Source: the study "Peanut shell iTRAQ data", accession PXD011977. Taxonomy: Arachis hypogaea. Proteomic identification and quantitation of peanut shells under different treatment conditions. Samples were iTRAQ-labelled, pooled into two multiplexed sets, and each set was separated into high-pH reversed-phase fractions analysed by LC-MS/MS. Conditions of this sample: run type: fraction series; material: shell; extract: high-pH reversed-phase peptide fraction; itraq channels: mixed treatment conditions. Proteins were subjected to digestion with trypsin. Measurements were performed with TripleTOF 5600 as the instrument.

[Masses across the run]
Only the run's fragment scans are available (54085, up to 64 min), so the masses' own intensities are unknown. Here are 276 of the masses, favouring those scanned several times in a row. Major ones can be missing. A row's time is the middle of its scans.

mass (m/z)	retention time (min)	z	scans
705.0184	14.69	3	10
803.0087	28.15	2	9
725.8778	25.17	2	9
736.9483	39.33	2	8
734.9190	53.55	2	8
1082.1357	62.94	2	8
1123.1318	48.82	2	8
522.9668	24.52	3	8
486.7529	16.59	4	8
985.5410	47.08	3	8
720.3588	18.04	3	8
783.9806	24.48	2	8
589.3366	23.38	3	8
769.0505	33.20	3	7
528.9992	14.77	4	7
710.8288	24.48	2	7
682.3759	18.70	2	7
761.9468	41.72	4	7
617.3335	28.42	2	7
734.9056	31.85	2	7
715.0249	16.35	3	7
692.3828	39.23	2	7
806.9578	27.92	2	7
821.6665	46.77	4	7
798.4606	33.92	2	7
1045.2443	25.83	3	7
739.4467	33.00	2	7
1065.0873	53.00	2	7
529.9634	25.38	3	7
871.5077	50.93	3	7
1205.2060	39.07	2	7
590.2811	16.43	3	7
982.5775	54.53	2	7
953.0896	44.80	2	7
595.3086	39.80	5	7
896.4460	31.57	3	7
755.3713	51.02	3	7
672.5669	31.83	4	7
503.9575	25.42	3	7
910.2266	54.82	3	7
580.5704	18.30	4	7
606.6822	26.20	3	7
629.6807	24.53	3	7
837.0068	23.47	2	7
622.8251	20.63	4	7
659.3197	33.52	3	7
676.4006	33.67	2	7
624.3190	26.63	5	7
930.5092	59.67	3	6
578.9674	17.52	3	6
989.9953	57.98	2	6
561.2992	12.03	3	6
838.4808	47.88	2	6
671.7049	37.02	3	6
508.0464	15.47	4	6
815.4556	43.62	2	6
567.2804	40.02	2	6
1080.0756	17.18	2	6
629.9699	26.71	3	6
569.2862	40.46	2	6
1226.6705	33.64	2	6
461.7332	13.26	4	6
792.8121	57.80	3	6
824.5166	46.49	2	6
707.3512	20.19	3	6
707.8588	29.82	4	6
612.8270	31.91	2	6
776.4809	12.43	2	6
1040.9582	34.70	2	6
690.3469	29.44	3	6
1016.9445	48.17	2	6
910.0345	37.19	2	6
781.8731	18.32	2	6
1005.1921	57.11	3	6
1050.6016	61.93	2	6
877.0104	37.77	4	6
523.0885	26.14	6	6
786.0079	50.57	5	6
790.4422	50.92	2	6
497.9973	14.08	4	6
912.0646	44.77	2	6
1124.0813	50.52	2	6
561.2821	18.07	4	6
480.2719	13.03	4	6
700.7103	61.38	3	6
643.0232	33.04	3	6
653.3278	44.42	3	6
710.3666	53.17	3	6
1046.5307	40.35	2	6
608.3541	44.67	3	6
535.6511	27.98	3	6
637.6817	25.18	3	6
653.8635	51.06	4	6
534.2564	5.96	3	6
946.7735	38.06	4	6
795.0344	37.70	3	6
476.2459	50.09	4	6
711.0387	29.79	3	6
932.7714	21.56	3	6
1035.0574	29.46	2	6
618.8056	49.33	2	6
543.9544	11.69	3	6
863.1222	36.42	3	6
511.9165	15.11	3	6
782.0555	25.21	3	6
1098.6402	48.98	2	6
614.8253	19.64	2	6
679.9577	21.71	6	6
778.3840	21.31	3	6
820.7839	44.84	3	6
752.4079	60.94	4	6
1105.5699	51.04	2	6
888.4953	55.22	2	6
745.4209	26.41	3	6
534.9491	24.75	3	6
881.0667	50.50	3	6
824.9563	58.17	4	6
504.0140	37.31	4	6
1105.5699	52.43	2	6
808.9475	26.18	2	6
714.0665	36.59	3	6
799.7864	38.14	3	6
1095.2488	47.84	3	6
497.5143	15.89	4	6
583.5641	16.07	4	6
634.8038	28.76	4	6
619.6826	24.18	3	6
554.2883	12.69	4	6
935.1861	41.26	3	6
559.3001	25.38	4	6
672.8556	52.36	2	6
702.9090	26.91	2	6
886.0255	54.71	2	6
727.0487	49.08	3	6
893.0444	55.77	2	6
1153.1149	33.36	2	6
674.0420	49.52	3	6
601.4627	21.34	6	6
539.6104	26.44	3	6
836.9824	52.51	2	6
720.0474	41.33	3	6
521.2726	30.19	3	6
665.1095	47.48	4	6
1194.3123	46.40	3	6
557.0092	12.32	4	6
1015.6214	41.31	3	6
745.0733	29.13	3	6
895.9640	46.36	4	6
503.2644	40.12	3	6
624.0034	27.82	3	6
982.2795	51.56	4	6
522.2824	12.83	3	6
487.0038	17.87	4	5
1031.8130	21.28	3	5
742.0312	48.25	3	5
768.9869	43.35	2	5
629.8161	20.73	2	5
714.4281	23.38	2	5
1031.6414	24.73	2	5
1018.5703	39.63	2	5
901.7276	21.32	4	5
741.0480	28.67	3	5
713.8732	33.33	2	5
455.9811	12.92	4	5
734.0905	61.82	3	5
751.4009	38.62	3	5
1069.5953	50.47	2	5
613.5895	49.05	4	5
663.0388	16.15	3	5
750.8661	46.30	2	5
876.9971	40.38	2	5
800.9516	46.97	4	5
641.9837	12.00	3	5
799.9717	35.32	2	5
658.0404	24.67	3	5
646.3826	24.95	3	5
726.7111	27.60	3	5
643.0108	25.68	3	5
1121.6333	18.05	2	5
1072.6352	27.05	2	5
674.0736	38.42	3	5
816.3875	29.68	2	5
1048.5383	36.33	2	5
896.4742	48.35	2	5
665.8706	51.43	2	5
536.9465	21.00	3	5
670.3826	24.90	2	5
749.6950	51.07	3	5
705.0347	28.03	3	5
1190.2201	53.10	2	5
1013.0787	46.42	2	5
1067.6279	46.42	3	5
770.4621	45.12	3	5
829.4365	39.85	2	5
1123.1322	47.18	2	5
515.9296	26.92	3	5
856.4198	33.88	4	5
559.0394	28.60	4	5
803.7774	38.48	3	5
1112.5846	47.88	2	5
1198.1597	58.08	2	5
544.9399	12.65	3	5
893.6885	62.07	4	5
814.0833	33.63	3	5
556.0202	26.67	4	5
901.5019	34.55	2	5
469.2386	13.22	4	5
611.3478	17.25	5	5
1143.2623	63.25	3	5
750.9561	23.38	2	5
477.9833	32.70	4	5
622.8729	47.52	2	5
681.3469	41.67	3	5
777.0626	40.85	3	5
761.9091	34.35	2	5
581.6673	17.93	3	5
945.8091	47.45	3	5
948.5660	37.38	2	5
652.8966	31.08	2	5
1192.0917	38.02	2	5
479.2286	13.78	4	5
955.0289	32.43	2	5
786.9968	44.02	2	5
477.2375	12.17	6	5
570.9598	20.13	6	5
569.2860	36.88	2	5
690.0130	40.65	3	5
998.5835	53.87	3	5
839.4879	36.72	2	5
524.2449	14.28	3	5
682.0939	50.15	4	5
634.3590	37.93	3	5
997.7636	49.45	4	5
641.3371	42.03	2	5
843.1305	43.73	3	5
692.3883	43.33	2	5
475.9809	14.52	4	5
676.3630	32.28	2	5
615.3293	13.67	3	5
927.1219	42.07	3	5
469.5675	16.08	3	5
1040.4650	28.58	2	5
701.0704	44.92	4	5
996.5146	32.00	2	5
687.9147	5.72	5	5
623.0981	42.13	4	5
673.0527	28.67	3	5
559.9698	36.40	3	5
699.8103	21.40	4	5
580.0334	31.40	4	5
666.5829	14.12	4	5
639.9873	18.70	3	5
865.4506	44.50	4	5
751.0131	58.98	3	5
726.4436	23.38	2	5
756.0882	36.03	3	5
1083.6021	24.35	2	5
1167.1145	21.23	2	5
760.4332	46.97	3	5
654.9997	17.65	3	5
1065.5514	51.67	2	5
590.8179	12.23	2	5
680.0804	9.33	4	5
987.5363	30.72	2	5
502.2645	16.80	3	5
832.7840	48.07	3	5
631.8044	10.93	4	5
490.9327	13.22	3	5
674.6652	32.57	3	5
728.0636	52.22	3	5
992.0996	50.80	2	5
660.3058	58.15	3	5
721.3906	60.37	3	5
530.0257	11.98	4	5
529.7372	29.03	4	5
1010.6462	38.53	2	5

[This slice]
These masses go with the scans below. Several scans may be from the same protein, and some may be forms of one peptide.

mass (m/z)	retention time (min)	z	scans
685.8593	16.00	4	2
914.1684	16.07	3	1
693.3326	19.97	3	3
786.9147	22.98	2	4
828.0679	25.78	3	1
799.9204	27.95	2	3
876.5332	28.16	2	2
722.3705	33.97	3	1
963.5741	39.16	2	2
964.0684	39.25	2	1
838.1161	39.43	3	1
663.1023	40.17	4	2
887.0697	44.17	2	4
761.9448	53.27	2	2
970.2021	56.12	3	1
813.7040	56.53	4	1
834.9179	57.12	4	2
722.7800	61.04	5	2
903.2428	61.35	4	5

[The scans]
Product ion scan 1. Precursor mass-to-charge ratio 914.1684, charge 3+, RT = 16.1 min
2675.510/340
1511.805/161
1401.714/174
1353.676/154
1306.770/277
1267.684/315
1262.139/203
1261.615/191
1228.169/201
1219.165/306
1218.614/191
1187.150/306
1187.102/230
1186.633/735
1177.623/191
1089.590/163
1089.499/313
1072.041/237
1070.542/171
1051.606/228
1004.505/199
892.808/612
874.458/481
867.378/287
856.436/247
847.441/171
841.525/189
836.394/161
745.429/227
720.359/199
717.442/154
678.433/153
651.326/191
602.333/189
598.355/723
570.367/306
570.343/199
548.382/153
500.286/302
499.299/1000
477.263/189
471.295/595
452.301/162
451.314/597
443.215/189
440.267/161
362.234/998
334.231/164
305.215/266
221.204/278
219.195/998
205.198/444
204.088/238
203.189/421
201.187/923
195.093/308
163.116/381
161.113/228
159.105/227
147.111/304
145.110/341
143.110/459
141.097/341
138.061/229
Candidate: [iTRAQ8plex]-GHVFEEM[Oxidation]QRPGTPLYNIK[iTRAQ8plex], 99%
Protein: Tr-type G domain-containing protein (Ahy_B08g091358, A0A444Y212)
Ion assignments:
- b2, 499.30
- b1, 362.23
- b3, 598.36
- y1, 451.31
- a2, 471.30
- b5, 874.46
- a3, 570.37
- y9, 1306.77
- y15 2+, 1072.04
- b4, 745.43
- y4, 841.53
- y3, 678.43

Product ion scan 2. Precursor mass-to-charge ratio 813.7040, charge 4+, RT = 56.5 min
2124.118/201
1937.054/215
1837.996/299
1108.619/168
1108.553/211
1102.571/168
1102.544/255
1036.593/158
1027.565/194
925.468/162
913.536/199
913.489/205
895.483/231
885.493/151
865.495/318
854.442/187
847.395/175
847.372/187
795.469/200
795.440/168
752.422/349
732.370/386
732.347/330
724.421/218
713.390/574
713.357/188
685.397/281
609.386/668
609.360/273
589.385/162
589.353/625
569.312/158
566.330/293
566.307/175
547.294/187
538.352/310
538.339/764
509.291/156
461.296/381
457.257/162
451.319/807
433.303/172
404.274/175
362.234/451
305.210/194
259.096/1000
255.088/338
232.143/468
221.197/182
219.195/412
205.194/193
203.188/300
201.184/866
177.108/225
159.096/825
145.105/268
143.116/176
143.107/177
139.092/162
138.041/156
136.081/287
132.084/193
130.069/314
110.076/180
Candidate: [iTRAQ8plex]-GVQYLNEIK[iTRAQ8plex]DSVVAGFQWASK[iTRAQ8plex], 90%
Protein: Tr-type G domain-containing protein (Ahy_B08g091358, A0A444Y212)
Ion assignments:
- y1, 451.32
- y3, 609.39
- b3, 589.35
- b1, 362.23
- b2, 461.30
- b4, 752.42
- b5, 865.50
- y2, 538.35
- b11-H2O, 1838.00
- y4, 795.47
- cleaved tag, 305.21
- a2, 433.30

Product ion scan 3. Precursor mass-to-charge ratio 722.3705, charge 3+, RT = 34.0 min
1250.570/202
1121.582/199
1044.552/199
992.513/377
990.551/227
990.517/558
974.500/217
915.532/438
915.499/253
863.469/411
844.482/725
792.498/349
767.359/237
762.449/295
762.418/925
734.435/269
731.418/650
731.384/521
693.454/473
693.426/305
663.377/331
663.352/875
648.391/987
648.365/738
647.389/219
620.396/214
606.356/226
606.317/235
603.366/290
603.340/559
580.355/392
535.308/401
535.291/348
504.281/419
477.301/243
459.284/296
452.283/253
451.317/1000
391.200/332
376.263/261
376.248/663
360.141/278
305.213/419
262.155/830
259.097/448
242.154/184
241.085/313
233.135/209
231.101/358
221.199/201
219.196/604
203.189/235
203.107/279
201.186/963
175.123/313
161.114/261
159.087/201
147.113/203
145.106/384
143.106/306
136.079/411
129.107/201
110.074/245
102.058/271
Candidate: [iTRAQ8plex]-ATEGVTEEEALQVIESR, 99%
Protein: isoamylase (Ahy_A07g033472, A0A445C9C7)
Ion assignments:
- b5, 762.42
- b4, 663.35
- y2, 262.16
- y7, 844.48
- b1, 376.25
- y6, 731.42
- y5, 603.34
- y8, 915.53
- y4, 504.28
- cleaved tag, 305.21
- b6, 863.47
- b7, 992.51
- y3, 391.20
- b2-H2O, 459.28
- internal-TEE, 360.14
- a5, 734.44
- b2, 477.30
- b7-H2O, 974.50
- y9, 1044.55
- b8, 1121.58

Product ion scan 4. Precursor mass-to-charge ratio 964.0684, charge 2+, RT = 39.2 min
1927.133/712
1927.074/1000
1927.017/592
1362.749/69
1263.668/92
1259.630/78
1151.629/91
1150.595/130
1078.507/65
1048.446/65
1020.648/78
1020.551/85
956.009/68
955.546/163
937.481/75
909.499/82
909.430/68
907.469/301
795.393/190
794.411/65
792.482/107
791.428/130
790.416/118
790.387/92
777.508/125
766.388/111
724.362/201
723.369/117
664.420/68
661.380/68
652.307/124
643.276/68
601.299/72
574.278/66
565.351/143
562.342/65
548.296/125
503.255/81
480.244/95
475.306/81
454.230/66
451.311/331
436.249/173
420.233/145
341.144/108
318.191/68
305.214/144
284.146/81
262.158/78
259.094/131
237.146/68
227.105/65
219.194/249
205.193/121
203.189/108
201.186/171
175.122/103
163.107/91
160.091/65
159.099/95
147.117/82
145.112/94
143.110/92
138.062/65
Candidate: [iTRAQ8plex]-MSEAAILEIVNK[iTRAQ8plex] isolated at M+1, 99%
Protein: Inositol-1-monophosphatase (Ahy_B03g066265, A0A445A3U1)
Ion assignments:
- y1, 451.31
- b6, 907.47
- b1, 436.25
- y2, 565.35
- y4, 777.51
- b3, 652.31
- b4, 723.37
- b7, 1020.55
- y3, 664.42
- b5, 794.41

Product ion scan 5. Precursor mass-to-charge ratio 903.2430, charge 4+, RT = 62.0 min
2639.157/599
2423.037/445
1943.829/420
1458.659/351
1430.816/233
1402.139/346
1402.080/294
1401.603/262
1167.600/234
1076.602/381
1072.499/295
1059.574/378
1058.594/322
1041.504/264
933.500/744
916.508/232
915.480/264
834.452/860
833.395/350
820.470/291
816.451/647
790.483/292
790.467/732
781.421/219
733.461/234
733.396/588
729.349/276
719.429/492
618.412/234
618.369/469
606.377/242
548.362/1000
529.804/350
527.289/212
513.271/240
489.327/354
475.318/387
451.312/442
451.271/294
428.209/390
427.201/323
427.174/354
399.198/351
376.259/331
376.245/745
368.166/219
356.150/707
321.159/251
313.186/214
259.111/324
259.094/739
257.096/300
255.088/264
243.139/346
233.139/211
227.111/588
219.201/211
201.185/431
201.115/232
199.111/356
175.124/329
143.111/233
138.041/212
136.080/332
Candidate: [iTRAQ8plex]-AVMLAAQSIQLGLNDVVVAGGMESMSNAPK[iTRAQ8plex], 90%
Protein: Acetoacetyl-coenzyme A thiolase (ACAT, A0A0R4UZT6)
Ion assignments:
- y2, 548.36
- b1, 376.25
- y6-H2O, 933.50
- b4, 719.43
- y1, 451.31
- internal-NDVV, 428.21
- b2, 475.32
- b8, 1076.60
- b8-NH3, 1059.57
- b8-H2O, 1058.59
- b5, 790.48
- y5, 820.47
- y4, 733.46
- y8, 1167.60
- b11, 1430.82

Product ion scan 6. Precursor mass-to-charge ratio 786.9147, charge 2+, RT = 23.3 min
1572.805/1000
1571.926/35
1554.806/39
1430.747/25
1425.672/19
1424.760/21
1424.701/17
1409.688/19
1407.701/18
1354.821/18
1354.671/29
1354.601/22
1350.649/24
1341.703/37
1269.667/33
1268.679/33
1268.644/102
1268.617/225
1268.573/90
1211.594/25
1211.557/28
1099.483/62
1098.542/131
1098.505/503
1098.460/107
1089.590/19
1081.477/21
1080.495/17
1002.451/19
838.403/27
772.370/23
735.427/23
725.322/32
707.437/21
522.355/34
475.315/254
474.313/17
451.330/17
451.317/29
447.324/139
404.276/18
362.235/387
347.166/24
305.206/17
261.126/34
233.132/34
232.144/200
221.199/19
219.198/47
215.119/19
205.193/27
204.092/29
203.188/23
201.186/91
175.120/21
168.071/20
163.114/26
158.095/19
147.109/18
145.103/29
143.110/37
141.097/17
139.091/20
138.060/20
Candidate: [iTRAQ8plex]-GIPYLNTYDGR, 99%
Protein: 40S ribosomal protein S4 (Ahy_A07g031815, A0A444YDJ9)
Ion assignments:
- y9, 1098.51
- b1, 362.24
- b2, 475.32
- y2, 232.14
- a2, 447.32
- b9, 1341.70
- y6, 725.32
- y7, 838.40
- y10, 1211.59
- y3, 347.17
- b4, 735.43
- y1, 175.12
- y9-NH3, 1081.48
- a4, 707.44
- y1-NH3, 158.10
- y9-H2O, 1080.50

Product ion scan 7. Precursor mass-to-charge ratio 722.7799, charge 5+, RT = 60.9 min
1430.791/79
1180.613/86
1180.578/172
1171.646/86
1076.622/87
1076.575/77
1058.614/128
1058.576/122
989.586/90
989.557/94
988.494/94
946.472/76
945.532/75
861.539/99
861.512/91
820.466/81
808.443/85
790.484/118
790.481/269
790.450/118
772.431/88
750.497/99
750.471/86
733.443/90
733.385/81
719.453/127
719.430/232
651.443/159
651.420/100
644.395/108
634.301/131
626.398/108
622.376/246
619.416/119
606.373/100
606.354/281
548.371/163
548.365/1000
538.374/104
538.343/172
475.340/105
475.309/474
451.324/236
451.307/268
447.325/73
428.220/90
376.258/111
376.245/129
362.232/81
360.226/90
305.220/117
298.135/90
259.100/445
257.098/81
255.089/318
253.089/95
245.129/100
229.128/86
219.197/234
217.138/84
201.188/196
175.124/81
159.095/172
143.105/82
The same neutral mass as scan 5, in a different charge state. Shared peaks include scan 5's b1, b5, b8, y1, y2 and y4.
Candidate: [iTRAQ8plex]-AVMLAAQSIQLGLNDVVVAGGMESMSNAPK[iTRAQ8plex], 90%
Protein: Acetoacetyl-coenzyme A thiolase (ACAT, A0A0R4UZT6)
Ion assignments:
- b3, 606.35
- b5, 790.48
- y1, 451.32
- y2, 548.37
- b1, 376.25
- b8-H2O, 1058.61
- b4, 719.45
- y3, 619.42
- b6, 861.51
- y4, 733.44
- b7, 989.59
- b8, 1076.62
- a2, 447.33

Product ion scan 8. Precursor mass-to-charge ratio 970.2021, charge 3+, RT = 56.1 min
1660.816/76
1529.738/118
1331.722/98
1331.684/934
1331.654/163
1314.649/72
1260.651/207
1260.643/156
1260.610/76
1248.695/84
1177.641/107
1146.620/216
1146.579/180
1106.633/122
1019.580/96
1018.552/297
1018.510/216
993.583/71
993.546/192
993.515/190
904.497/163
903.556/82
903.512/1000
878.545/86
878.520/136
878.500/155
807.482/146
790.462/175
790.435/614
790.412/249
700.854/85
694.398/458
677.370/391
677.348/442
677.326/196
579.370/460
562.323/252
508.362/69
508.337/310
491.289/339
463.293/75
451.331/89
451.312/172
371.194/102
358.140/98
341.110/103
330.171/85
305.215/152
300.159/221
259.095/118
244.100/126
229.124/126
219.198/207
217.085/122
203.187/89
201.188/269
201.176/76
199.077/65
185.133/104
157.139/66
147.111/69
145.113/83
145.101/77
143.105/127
Candidate: [iTRAQ8plex]-WADLIDQNASELAALDAIDAGK[iTRAQ8plex], 99%
Protein: Aldehyde dehydrogenase 1 (Ahy_B05g074906, A0A444Z013)
Ion assignments:
- b5, 903.51
- b9, 1331.68
- b4, 790.44
- y3, 579.37
- y4, 694.40
- b3, 677.35
- y4-NH3, 677.37
- b1, 491.29
- y2, 508.34
- b6, 1018.55
- b2, 562.32
- b7, 1146.62
- b8, 1260.65
- y7, 993.55
- y5-NH3, 790.46
- y1, 451.31
- y5, 807.48
- y6, 878.52
- y8, 1106.63
- b11-H2O, 1529.74
- y10, 1248.70
- b12, 1660.82
- a1, 463.29
- b9-NH3, 1314.65

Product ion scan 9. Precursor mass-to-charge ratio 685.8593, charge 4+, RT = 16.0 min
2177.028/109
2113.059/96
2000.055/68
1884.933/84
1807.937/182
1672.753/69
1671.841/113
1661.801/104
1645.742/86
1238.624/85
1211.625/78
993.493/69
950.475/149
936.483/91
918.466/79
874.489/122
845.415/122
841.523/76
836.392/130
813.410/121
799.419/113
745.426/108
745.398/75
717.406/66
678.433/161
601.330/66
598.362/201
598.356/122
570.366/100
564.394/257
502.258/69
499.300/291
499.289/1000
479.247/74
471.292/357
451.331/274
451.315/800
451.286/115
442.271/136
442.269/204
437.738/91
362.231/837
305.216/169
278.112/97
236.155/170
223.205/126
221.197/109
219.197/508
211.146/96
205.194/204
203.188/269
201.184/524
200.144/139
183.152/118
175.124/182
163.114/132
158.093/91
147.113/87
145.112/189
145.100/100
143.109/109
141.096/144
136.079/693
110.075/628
Same neutral mass as scan 1, at another charge and at about the same time. Recurring here: that scan's b1, b2, b3, b4, y1 and y3.
Candidate: [iTRAQ8plex]-GHVFEEM[Oxidation]QRPGTPLYNIK[iTRAQ8plex], 95%
Protein: Tr-type G domain-containing protein (Ahy_B08g091358, A0A444Y212)
Ion assignments:
- b2, 499.29
- b1, 362.23
- y1, 451.32
- a2, 471.29
- y2, 564.39
- b3, 598.36
- y3, 678.43
- b14 2+, 950.48
- b12 2+, 845.42
- b4, 745.43
- a3, 570.37
- b16-CH4SO, 2113.06
- b5 2+, 437.74
- b6 2+, 502.26
- internal-PLYNI, 601.33

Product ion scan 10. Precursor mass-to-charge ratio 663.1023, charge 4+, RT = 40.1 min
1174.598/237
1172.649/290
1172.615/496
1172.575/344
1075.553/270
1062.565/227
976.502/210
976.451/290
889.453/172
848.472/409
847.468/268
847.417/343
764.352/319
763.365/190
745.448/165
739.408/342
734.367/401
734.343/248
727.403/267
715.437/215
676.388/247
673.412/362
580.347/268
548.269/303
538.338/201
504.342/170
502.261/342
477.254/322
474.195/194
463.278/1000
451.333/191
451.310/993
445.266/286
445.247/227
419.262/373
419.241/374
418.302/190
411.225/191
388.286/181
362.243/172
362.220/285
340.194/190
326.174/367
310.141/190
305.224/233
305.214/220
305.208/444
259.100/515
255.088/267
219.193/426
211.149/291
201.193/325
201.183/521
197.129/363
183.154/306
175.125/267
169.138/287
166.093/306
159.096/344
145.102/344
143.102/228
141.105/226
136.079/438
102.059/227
Candidate: [iTRAQ8plex]-GTPLEDQK[iTRAQ8plex]PVEIWEMIR, 90%
Protein: biotin synthase (Ahy_B09g098351, A0A444XR09)
Ion assignments:
- b2, 463.28
- y9, 1172.62
- y5, 734.37
- y3, 419.24
- b4, 673.41
- b2-H2O, 445.27
- y8, 1075.55
- y7, 976.50

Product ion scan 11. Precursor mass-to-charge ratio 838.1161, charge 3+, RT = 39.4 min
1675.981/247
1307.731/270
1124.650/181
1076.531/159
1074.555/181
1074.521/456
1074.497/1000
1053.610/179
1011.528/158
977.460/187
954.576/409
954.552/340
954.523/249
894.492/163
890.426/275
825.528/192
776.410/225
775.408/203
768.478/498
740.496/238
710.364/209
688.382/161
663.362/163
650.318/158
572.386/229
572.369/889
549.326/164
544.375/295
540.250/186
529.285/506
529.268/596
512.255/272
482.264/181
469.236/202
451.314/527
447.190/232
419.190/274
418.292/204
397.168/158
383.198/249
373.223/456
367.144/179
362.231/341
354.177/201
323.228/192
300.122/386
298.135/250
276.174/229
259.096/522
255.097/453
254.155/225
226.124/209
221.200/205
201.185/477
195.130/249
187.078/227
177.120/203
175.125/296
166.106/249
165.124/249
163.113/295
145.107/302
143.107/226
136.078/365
Candidate: [iTRAQ8plex]-GPLPVGEVANSIPSDFVPAEGR, 99%
Protein: Uncharacterized protein (Ahy_A01g003701, A0A445ETZ8)
Ion assignments:
- b3, 572.37
- y5, 529.27
- b5, 768.48
- y10, 1074.52
- b1, 362.23
- b7, 954.55
- a3, 544.38
- y8, 890.43
- y5-NH3, 512.26
- b11-H2O, 1307.73
- internal-PAE, 298.14
- a5, 740.50
- y7, 775.41
- b6, 825.53
- y9, 977.46
- b9, 1124.65
- b8, 1053.61

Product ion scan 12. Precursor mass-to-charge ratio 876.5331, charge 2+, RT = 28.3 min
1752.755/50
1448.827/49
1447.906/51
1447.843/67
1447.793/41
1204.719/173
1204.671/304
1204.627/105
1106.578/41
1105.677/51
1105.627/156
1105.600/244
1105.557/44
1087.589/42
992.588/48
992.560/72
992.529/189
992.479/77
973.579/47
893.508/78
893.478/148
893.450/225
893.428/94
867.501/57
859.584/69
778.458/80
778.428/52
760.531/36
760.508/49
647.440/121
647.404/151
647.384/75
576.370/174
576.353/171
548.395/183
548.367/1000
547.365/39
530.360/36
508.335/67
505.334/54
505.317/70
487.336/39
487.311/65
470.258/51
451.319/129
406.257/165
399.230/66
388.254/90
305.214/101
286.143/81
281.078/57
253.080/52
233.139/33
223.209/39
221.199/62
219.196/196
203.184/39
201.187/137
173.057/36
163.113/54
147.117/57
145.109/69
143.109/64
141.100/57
Candidate: [iTRAQ8plex]-TVAAMDVLVPK[iTRAQ8plex], 99%
Protein: asparagine--tRNA ligase (Ahy_B05g074639, A0A444YZE4)
Ion assignments:
- y2, 548.37
- b9, 1204.67
- b7, 992.53
- b3, 576.37
- b1, 406.26
- b8, 1105.63
- b4, 647.40
- b6, 893.48
- y1, 451.32
- y3, 647.44
- cleaved tag, 305.21
- b5, 778.46
- y5, 859.58
- b2-H2O, 487.31
- b2, 505.33
- y7, 1105.68
- y4, 760.53
- y2-H2O, 530.36

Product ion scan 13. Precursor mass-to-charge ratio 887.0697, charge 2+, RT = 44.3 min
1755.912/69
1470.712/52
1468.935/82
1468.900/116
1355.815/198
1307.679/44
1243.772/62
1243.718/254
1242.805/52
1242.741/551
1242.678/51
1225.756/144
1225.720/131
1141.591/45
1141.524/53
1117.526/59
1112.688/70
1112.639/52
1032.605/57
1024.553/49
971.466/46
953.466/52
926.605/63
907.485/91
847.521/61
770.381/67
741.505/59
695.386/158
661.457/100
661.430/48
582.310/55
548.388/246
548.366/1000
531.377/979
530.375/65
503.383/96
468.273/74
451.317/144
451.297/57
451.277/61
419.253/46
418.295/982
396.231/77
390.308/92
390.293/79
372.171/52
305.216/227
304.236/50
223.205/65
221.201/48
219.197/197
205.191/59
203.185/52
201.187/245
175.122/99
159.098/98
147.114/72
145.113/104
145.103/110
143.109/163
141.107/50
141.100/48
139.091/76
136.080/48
Candidate: [iTRAQ8plex]-IIPLGQWLPK[iTRAQ8plex], 99%
Protein: Uncharacterized protein (Ahy_B03g064011, A0A444ZYG1)
Ion assignments:
- y2, 548.37
- b1, 418.30
- b2, 531.38
- y8, 1242.74
- y9, 1355.82
- internal-PLGQWL, 695.39
- b8, 1225.76
- y1, 451.32
- y8-NH3, 1225.72
- y3, 661.46
- a2, 503.38
- a1, 390.31
- b7, 1112.69
- b6, 926.61
- y4, 847.52
- b4, 741.51
- y6, 1032.61

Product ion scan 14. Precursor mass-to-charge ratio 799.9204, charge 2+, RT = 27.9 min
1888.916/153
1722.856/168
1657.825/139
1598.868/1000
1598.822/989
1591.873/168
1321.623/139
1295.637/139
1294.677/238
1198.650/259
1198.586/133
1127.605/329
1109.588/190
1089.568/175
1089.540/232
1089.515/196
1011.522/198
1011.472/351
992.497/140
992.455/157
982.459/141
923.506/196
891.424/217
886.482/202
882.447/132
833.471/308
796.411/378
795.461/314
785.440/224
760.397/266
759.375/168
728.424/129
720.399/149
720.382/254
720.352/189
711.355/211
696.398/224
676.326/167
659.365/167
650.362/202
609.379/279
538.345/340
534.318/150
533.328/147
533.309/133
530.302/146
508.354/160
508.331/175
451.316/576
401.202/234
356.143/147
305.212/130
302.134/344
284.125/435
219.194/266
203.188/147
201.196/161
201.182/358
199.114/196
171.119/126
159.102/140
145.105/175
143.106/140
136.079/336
Compared with scan 2, this peptide measures about 1652.96 Da lighter. The peaks in common include scan 2's y1, y2, y3 and y4.
Candidate: DSVVAGFQWASK[iTRAQ8plex], 99%
Protein: Tr-type G domain-containing protein (Ahy_B08g091358, A0A444Y212)
Ion assignments:
- y1, 451.32
- b3-H2O, 284.13
- b3, 302.13
- y2, 538.35
- y7, 1127.61
- y4, 795.46
- y3, 609.38
- y8, 1198.65
- b4, 401.20
- y5, 923.51
- y7-H2O, 1109.59
- b7, 676.33
- cleaved tag, 305.21

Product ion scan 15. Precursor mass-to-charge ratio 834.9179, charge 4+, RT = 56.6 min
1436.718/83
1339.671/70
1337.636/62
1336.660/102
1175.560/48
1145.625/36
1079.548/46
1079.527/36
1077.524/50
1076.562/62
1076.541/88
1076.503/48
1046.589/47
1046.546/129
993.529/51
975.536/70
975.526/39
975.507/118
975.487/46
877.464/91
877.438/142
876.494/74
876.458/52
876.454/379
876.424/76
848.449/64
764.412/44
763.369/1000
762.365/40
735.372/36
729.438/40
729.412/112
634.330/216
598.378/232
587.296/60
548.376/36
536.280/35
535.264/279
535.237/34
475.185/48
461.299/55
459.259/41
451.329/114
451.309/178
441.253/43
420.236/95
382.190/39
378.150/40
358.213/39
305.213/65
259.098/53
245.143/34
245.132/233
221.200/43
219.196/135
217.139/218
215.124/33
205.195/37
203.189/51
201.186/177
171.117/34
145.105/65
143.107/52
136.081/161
Candidate: no confident match

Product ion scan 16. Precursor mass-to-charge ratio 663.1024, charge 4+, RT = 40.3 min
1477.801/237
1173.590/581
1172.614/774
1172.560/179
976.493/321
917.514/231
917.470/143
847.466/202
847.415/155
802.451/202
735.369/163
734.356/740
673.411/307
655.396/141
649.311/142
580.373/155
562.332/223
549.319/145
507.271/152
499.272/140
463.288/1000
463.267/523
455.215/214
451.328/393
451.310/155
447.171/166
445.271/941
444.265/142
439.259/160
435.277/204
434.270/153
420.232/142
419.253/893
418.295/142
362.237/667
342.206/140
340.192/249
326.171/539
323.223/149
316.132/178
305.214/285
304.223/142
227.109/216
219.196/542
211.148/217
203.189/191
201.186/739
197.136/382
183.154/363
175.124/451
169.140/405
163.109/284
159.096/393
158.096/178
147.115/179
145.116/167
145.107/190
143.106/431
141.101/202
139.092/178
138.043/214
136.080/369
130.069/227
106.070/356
The same precursor as scan 10 and at about the same time. The peaks in common include that scan's b2, b4, y5, y7 and y9.
Candidate: [iTRAQ8plex]-GTPLEDQK[iTRAQ8plex]PVEIWEMIR, 99%
Protein: biotin synthase (Ahy_B09g098351, A0A444XR09)
Ion assignments:
- b2, 463.29
- b2-H2O, 445.27
- y9, 1172.61
- y5, 734.36
- b1, 362.24
- internal-PVE, 326.17
- y7, 976.49
- b4, 673.41
- cleaved tag, 305.21
- internal-PLED, 455.22
- b5, 802.45
- y6, 847.47
- internal-WEM, 447.17
- b6, 917.47
- b4-H2O, 655.40

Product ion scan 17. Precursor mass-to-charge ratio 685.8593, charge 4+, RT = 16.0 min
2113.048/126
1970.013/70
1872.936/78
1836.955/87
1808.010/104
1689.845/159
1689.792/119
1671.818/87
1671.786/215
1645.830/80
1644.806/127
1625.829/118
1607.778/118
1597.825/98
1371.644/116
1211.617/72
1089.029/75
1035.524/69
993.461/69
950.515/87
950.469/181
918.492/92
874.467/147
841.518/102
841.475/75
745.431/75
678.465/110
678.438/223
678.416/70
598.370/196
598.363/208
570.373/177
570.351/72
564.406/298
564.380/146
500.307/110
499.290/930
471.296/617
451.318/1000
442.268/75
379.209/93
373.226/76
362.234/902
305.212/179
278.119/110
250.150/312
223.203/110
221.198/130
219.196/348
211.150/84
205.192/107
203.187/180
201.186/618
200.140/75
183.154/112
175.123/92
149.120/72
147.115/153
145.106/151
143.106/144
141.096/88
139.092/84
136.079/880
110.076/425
Same precursor as scan 9 and at about the same time. Shared peaks include scan 9's b1, b2, b3, b4, b14 2+, y1, y2 and y3.
Candidate: [iTRAQ8plex]-GHVFEEM[Oxidation]QRPGTPLYNIK[iTRAQ8plex], 98%
Protein: Tr-type G domain-containing protein (Ahy_B08g091358, A0A444Y212)
Ion assignments:
- y1, 451.32
- b2, 499.29
- b1, 362.23
- a2, 471.30
- b2 2+, 250.15
- y2, 564.41
- y3, 678.44
- b3, 598.36
- b14 2+, 950.47
- cleaved tag, 305.21
- a3, 570.37
- b12, 1689.85
- b5, 874.47
- b12-CH4SO, 1625.83
- y4, 841.52
- b12-H2O, 1671.82
- b16 2+, 1089.03
- b4, 745.43

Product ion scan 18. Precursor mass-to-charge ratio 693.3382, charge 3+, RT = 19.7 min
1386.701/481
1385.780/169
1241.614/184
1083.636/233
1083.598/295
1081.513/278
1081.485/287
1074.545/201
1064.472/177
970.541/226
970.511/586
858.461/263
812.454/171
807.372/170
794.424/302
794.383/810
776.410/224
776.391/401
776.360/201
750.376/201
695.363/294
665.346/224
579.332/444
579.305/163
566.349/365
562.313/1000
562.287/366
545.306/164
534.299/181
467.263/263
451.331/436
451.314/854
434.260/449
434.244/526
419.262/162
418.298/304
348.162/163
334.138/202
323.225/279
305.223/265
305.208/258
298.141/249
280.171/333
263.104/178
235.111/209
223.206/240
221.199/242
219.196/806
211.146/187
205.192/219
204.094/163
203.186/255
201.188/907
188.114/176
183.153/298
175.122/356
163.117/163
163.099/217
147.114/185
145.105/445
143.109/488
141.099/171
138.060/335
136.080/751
Candidate: [iTRAQ8plex]-EQMTPLSEYEDK[iTRAQ8plex], 75%
Protein: Tr-type G domain-containing protein (Ahy_B08g091358, A0A444Y212), if the peptide is right
Ion assignments:
- b2, 562.31
- y1, 451.31
- b1, 434.26
- b4-H2O, 776.39
- y2, 566.35
- b4, 794.42
- y4, 858.46
- y10-NH3 2+, 750.38
- y6, 1074.55

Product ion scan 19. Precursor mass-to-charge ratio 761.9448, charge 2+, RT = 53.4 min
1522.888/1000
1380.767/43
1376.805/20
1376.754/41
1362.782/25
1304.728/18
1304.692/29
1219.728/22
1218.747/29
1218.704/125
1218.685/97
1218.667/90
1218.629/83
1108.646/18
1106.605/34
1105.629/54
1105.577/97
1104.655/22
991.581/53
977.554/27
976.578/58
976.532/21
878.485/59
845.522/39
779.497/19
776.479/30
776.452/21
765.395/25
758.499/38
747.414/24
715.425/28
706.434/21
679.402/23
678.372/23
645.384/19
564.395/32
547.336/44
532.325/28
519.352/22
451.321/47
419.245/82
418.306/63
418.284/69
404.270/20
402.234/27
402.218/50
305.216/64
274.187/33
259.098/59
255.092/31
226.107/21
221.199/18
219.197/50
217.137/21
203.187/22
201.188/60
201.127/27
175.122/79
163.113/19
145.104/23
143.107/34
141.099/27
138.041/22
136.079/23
Candidate: [iTRAQ8plex]-LEMSLLIPFR, 99%
Protein: a variant or close relative of Glutamate dehydrogenase (GDH1, A0A142F3D2)
Ion assignments:
- y3, 419.25
- y1, 175.12
- cleaved tag, 305.22
- b5, 878.49
- y8, 976.58
- y9, 1105.63
- b6, 991.58
- y3-NH3, 402.22
- b2, 547.34
- y7, 845.52
- y6, 758.50
- y4, 532.33
- b4-H2O, 747.41
- b3, 678.37
- a2, 519.35
- b7, 1104.66

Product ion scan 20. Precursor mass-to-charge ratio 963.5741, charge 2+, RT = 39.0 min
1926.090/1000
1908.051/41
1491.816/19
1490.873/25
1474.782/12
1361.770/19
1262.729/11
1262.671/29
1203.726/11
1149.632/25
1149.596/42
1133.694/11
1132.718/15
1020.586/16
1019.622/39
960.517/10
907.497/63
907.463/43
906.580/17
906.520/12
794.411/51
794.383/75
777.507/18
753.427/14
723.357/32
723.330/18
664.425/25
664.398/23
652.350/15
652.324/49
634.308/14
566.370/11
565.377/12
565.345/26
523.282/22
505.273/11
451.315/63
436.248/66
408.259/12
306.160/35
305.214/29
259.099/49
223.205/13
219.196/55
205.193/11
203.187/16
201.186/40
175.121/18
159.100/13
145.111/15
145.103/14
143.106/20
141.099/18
Candidate: [iTRAQ8plex]-MSEAAILEIVNK[iTRAQ8plex], 99%
Protein: Inositol-1-monophosphatase (Ahy_B03g066265, A0A445A3U1)
Ion assignments:
- b1, 436.25
- y1, 451.32
- b6, 907.50
- b5, 794.41
- b3, 652.32
- b8, 1149.60
- y6, 1019.62
- b4, 723.36
- b9, 1262.67
- y11, 1490.87
- y3, 664.43
- b2, 523.28
- b10, 1361.77
- y4, 777.51
- b7, 1020.59
- y7, 1132.72
- b3-H2O, 634.31
- a1, 408.26
- b2-H2O, 505.27

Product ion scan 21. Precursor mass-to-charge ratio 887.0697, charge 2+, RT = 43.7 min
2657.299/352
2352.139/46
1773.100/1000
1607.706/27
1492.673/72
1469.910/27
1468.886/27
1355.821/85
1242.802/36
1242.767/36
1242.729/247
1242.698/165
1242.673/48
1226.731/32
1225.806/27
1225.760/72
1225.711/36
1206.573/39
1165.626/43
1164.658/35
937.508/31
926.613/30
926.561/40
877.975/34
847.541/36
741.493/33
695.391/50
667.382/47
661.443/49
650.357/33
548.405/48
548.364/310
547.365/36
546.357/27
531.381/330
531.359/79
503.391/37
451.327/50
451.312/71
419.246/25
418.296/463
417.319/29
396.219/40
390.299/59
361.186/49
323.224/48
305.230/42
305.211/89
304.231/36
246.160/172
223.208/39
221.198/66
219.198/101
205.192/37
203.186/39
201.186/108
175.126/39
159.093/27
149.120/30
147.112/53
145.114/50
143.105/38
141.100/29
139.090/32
The same precursor as scan 13. The peaks in common include scan 13's b2, b6, b8, y1, y2, y3, y8 and y9.
Candidate: [iTRAQ8plex]-IIPLGQWLPK[iTRAQ8plex], 99%
Protein: Uncharacterized protein (Ahy_B03g064011, A0A444ZYG1)
Ion assignments:
- b1, 418.30
- b2, 531.38
- y2, 548.36
- cleaved tag, 305.21
- y9, 1355.82
- b8, 1225.76
- y1, 451.31
- a1, 390.30
- internal-PLGQWL, 695.39
- y3, 661.44
- a2, 503.39
- y8, 1242.77
- y4, 847.54
- y8-NH3, 1225.71
- b6, 926.61
- W immonium, 159.09

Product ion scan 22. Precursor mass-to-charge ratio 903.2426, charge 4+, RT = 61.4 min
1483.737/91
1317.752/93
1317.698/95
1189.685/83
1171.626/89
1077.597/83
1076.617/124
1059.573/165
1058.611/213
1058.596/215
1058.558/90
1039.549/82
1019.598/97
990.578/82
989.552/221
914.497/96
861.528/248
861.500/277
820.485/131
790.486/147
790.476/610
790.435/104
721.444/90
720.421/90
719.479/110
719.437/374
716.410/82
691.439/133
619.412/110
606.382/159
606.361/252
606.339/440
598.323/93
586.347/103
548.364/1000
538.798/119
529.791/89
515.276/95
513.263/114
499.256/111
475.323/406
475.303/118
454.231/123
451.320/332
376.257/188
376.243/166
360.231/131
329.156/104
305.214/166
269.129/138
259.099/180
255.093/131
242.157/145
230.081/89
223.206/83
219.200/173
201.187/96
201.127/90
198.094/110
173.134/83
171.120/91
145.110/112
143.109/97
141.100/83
Same precursor as scan 5. Recurring here: scan 5's b1, b2, b4, b5, b8, y1, y2 and y5.
Candidate: [iTRAQ8plex]-AVMLAAQSIQLGLNDVVVAGGMESMSNAPK[iTRAQ8plex], 90%
Protein: Acetoacetyl-coenzyme A thiolase (ACAT, A0A0R4UZT6)
Ion assignments:
- y2, 548.36
- b5, 790.48
- b2, 475.32
- b4, 719.44
- y1, 451.32
- b3, 606.36
- b6, 861.53
- b8-H2O, 1058.60
- b1, 376.24
- cleaved tag, 305.21
- b8-NH3, 1059.57
- y5, 820.49
- b8, 1076.62
- y3, 619.41
- b10, 1317.75
- y12, 1483.74
- b9, 1189.69

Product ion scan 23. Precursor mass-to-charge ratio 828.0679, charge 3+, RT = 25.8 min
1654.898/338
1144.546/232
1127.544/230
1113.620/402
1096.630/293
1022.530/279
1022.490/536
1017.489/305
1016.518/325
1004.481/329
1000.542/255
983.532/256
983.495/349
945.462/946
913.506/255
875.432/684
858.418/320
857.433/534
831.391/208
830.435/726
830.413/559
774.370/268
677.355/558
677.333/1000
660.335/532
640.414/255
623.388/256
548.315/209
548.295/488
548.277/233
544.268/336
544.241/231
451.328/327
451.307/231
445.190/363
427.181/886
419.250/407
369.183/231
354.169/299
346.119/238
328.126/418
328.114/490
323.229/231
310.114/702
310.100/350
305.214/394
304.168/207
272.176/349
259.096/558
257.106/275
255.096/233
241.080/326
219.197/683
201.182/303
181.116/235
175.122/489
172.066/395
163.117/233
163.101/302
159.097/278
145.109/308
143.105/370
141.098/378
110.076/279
Candidate: [iTRAQ8plex]-NEEPTFMGQQADGINLEER, 99%
Protein: Uncharacterized protein (Ahy_A01g003701, A0A445ETZ8)
Ion assignments:
- b3, 677.33
- y8, 945.46
- y7, 830.44
- b5, 875.43
- b6, 1022.49
- b5-H2O, 857.43
- y5, 660.34
- y1, 175.12
- b2, 548.30
- b1, 419.25
- cleaved tag, 305.21
- b6-H2O, 1004.48
- y9, 1016.52
- b5-NH3, 858.42
- y10, 1144.55
- y10-NH3, 1127.54

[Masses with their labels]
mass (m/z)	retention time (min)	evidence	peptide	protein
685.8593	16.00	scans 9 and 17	[iTRAQ8plex]-GHVFEEM[Oxidation]QRPGTPLYNIK[iTRAQ8plex]	Tr-type G domain-containing protein (A0A444Y212)
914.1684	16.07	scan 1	[iTRAQ8plex]-GHVFEEM[Oxidation]QRPGTPLYNIK[iTRAQ8plex]	Tr-type G domain-containing protein (A0A444Y212)
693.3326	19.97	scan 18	[iTRAQ8plex]-EQMTPLSEYEDK[iTRAQ8plex] (uncertain)	Tr-type G domain-containing protein (A0A444Y212), if the peptide is right
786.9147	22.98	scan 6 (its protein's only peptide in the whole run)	[iTRAQ8plex]-GIPYLNTYDGR	40S ribosomal protein S4 (A0A444YDJ9) (rests on one peptide)
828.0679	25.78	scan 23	[iTRAQ8plex]-NEEPTFMGQQADGINLEER	Uncharacterized protein (A0A445ETZ8)
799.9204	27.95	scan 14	DSVVAGFQWASK[iTRAQ8plex]	Tr-type G domain-containing protein (A0A444Y212)
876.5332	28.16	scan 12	[iTRAQ8plex]-TVAAMDVLVPK[iTRAQ8plex]	asparagine--tRNA ligase (A0A444YZE4)
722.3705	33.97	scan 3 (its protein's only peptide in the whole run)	[iTRAQ8plex]-ATEGVTEEEALQVIESR	isoamylase (A0A445C9C7) (rests on one peptide)
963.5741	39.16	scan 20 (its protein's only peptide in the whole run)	[iTRAQ8plex]-MSEAAILEIVNK[iTRAQ8plex]	Inositol-1-monophosphatase (A0A445A3U1) (rests on one peptide)
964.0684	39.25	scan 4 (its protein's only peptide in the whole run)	[iTRAQ8plex]-MSEAAILEIVNK[iTRAQ8plex] isolated at M+1	Inositol-1-monophosphatase (A0A445A3U1) (rests on one peptide)
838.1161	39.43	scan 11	[iTRAQ8plex]-GPLPVGEVANSIPSDFVPAEGR	Uncharacterized protein (A0A445ETZ8)
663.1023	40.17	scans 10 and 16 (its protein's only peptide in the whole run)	[iTRAQ8plex]-GTPLEDQK[iTRAQ8plex]PVEIWEMIR	biotin synthase (A0A444XR09) (rests on one peptide)
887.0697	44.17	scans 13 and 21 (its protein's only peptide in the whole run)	[iTRAQ8plex]-IIPLGQWLPK[iTRAQ8plex]	Uncharacterized protein (A0A444ZYG1) (rests on one peptide)
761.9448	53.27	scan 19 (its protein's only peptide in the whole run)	[iTRAQ8plex]-LEMSLLIPFR	a variant or close relative of GDH1 (rests on one peptide)
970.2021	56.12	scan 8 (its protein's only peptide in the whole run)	[iTRAQ8plex]-WADLIDQNASELAALDAIDAGK[iTRAQ8plex]	Aldehyde dehydrogenase 1 (A0A444Z013) (rests on one peptide)
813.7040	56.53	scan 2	[iTRAQ8plex]-GVQYLNEIK[iTRAQ8plex]DSVVAGFQWASK[iTRAQ8plex]	Tr-type G domain-containing protein (A0A444Y212)
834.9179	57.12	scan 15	no label	-
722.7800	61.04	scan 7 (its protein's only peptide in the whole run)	[iTRAQ8plex]-AVMLAAQSIQLGLNDVVVAGGMESMSNAPK[iTRAQ8plex]	ACAT (rests on one peptide)
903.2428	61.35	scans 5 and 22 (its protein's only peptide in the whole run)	[iTRAQ8plex]-AVMLAAQSIQLGLNDVVVAGGMESMSNAPK[iTRAQ8plex]	ACAT (rests on one peptide)

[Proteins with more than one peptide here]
- Scans 1, 2, 9, 14 and 17: 3 peptides of Tr-type G domain-containing protein (Ahy_B08g091358, A0A444Y212). These scans cover residues 782-802 and 882-899 of its 972 residues. Scan 18 may belong here too.
- Scans 11 and 23: 2 peptides of Uncharacterized protein (Ahy_A01g003701, A0A445ETZ8). These scans cover residues 1119-1137 and 1680-1701 of its 2427 residues.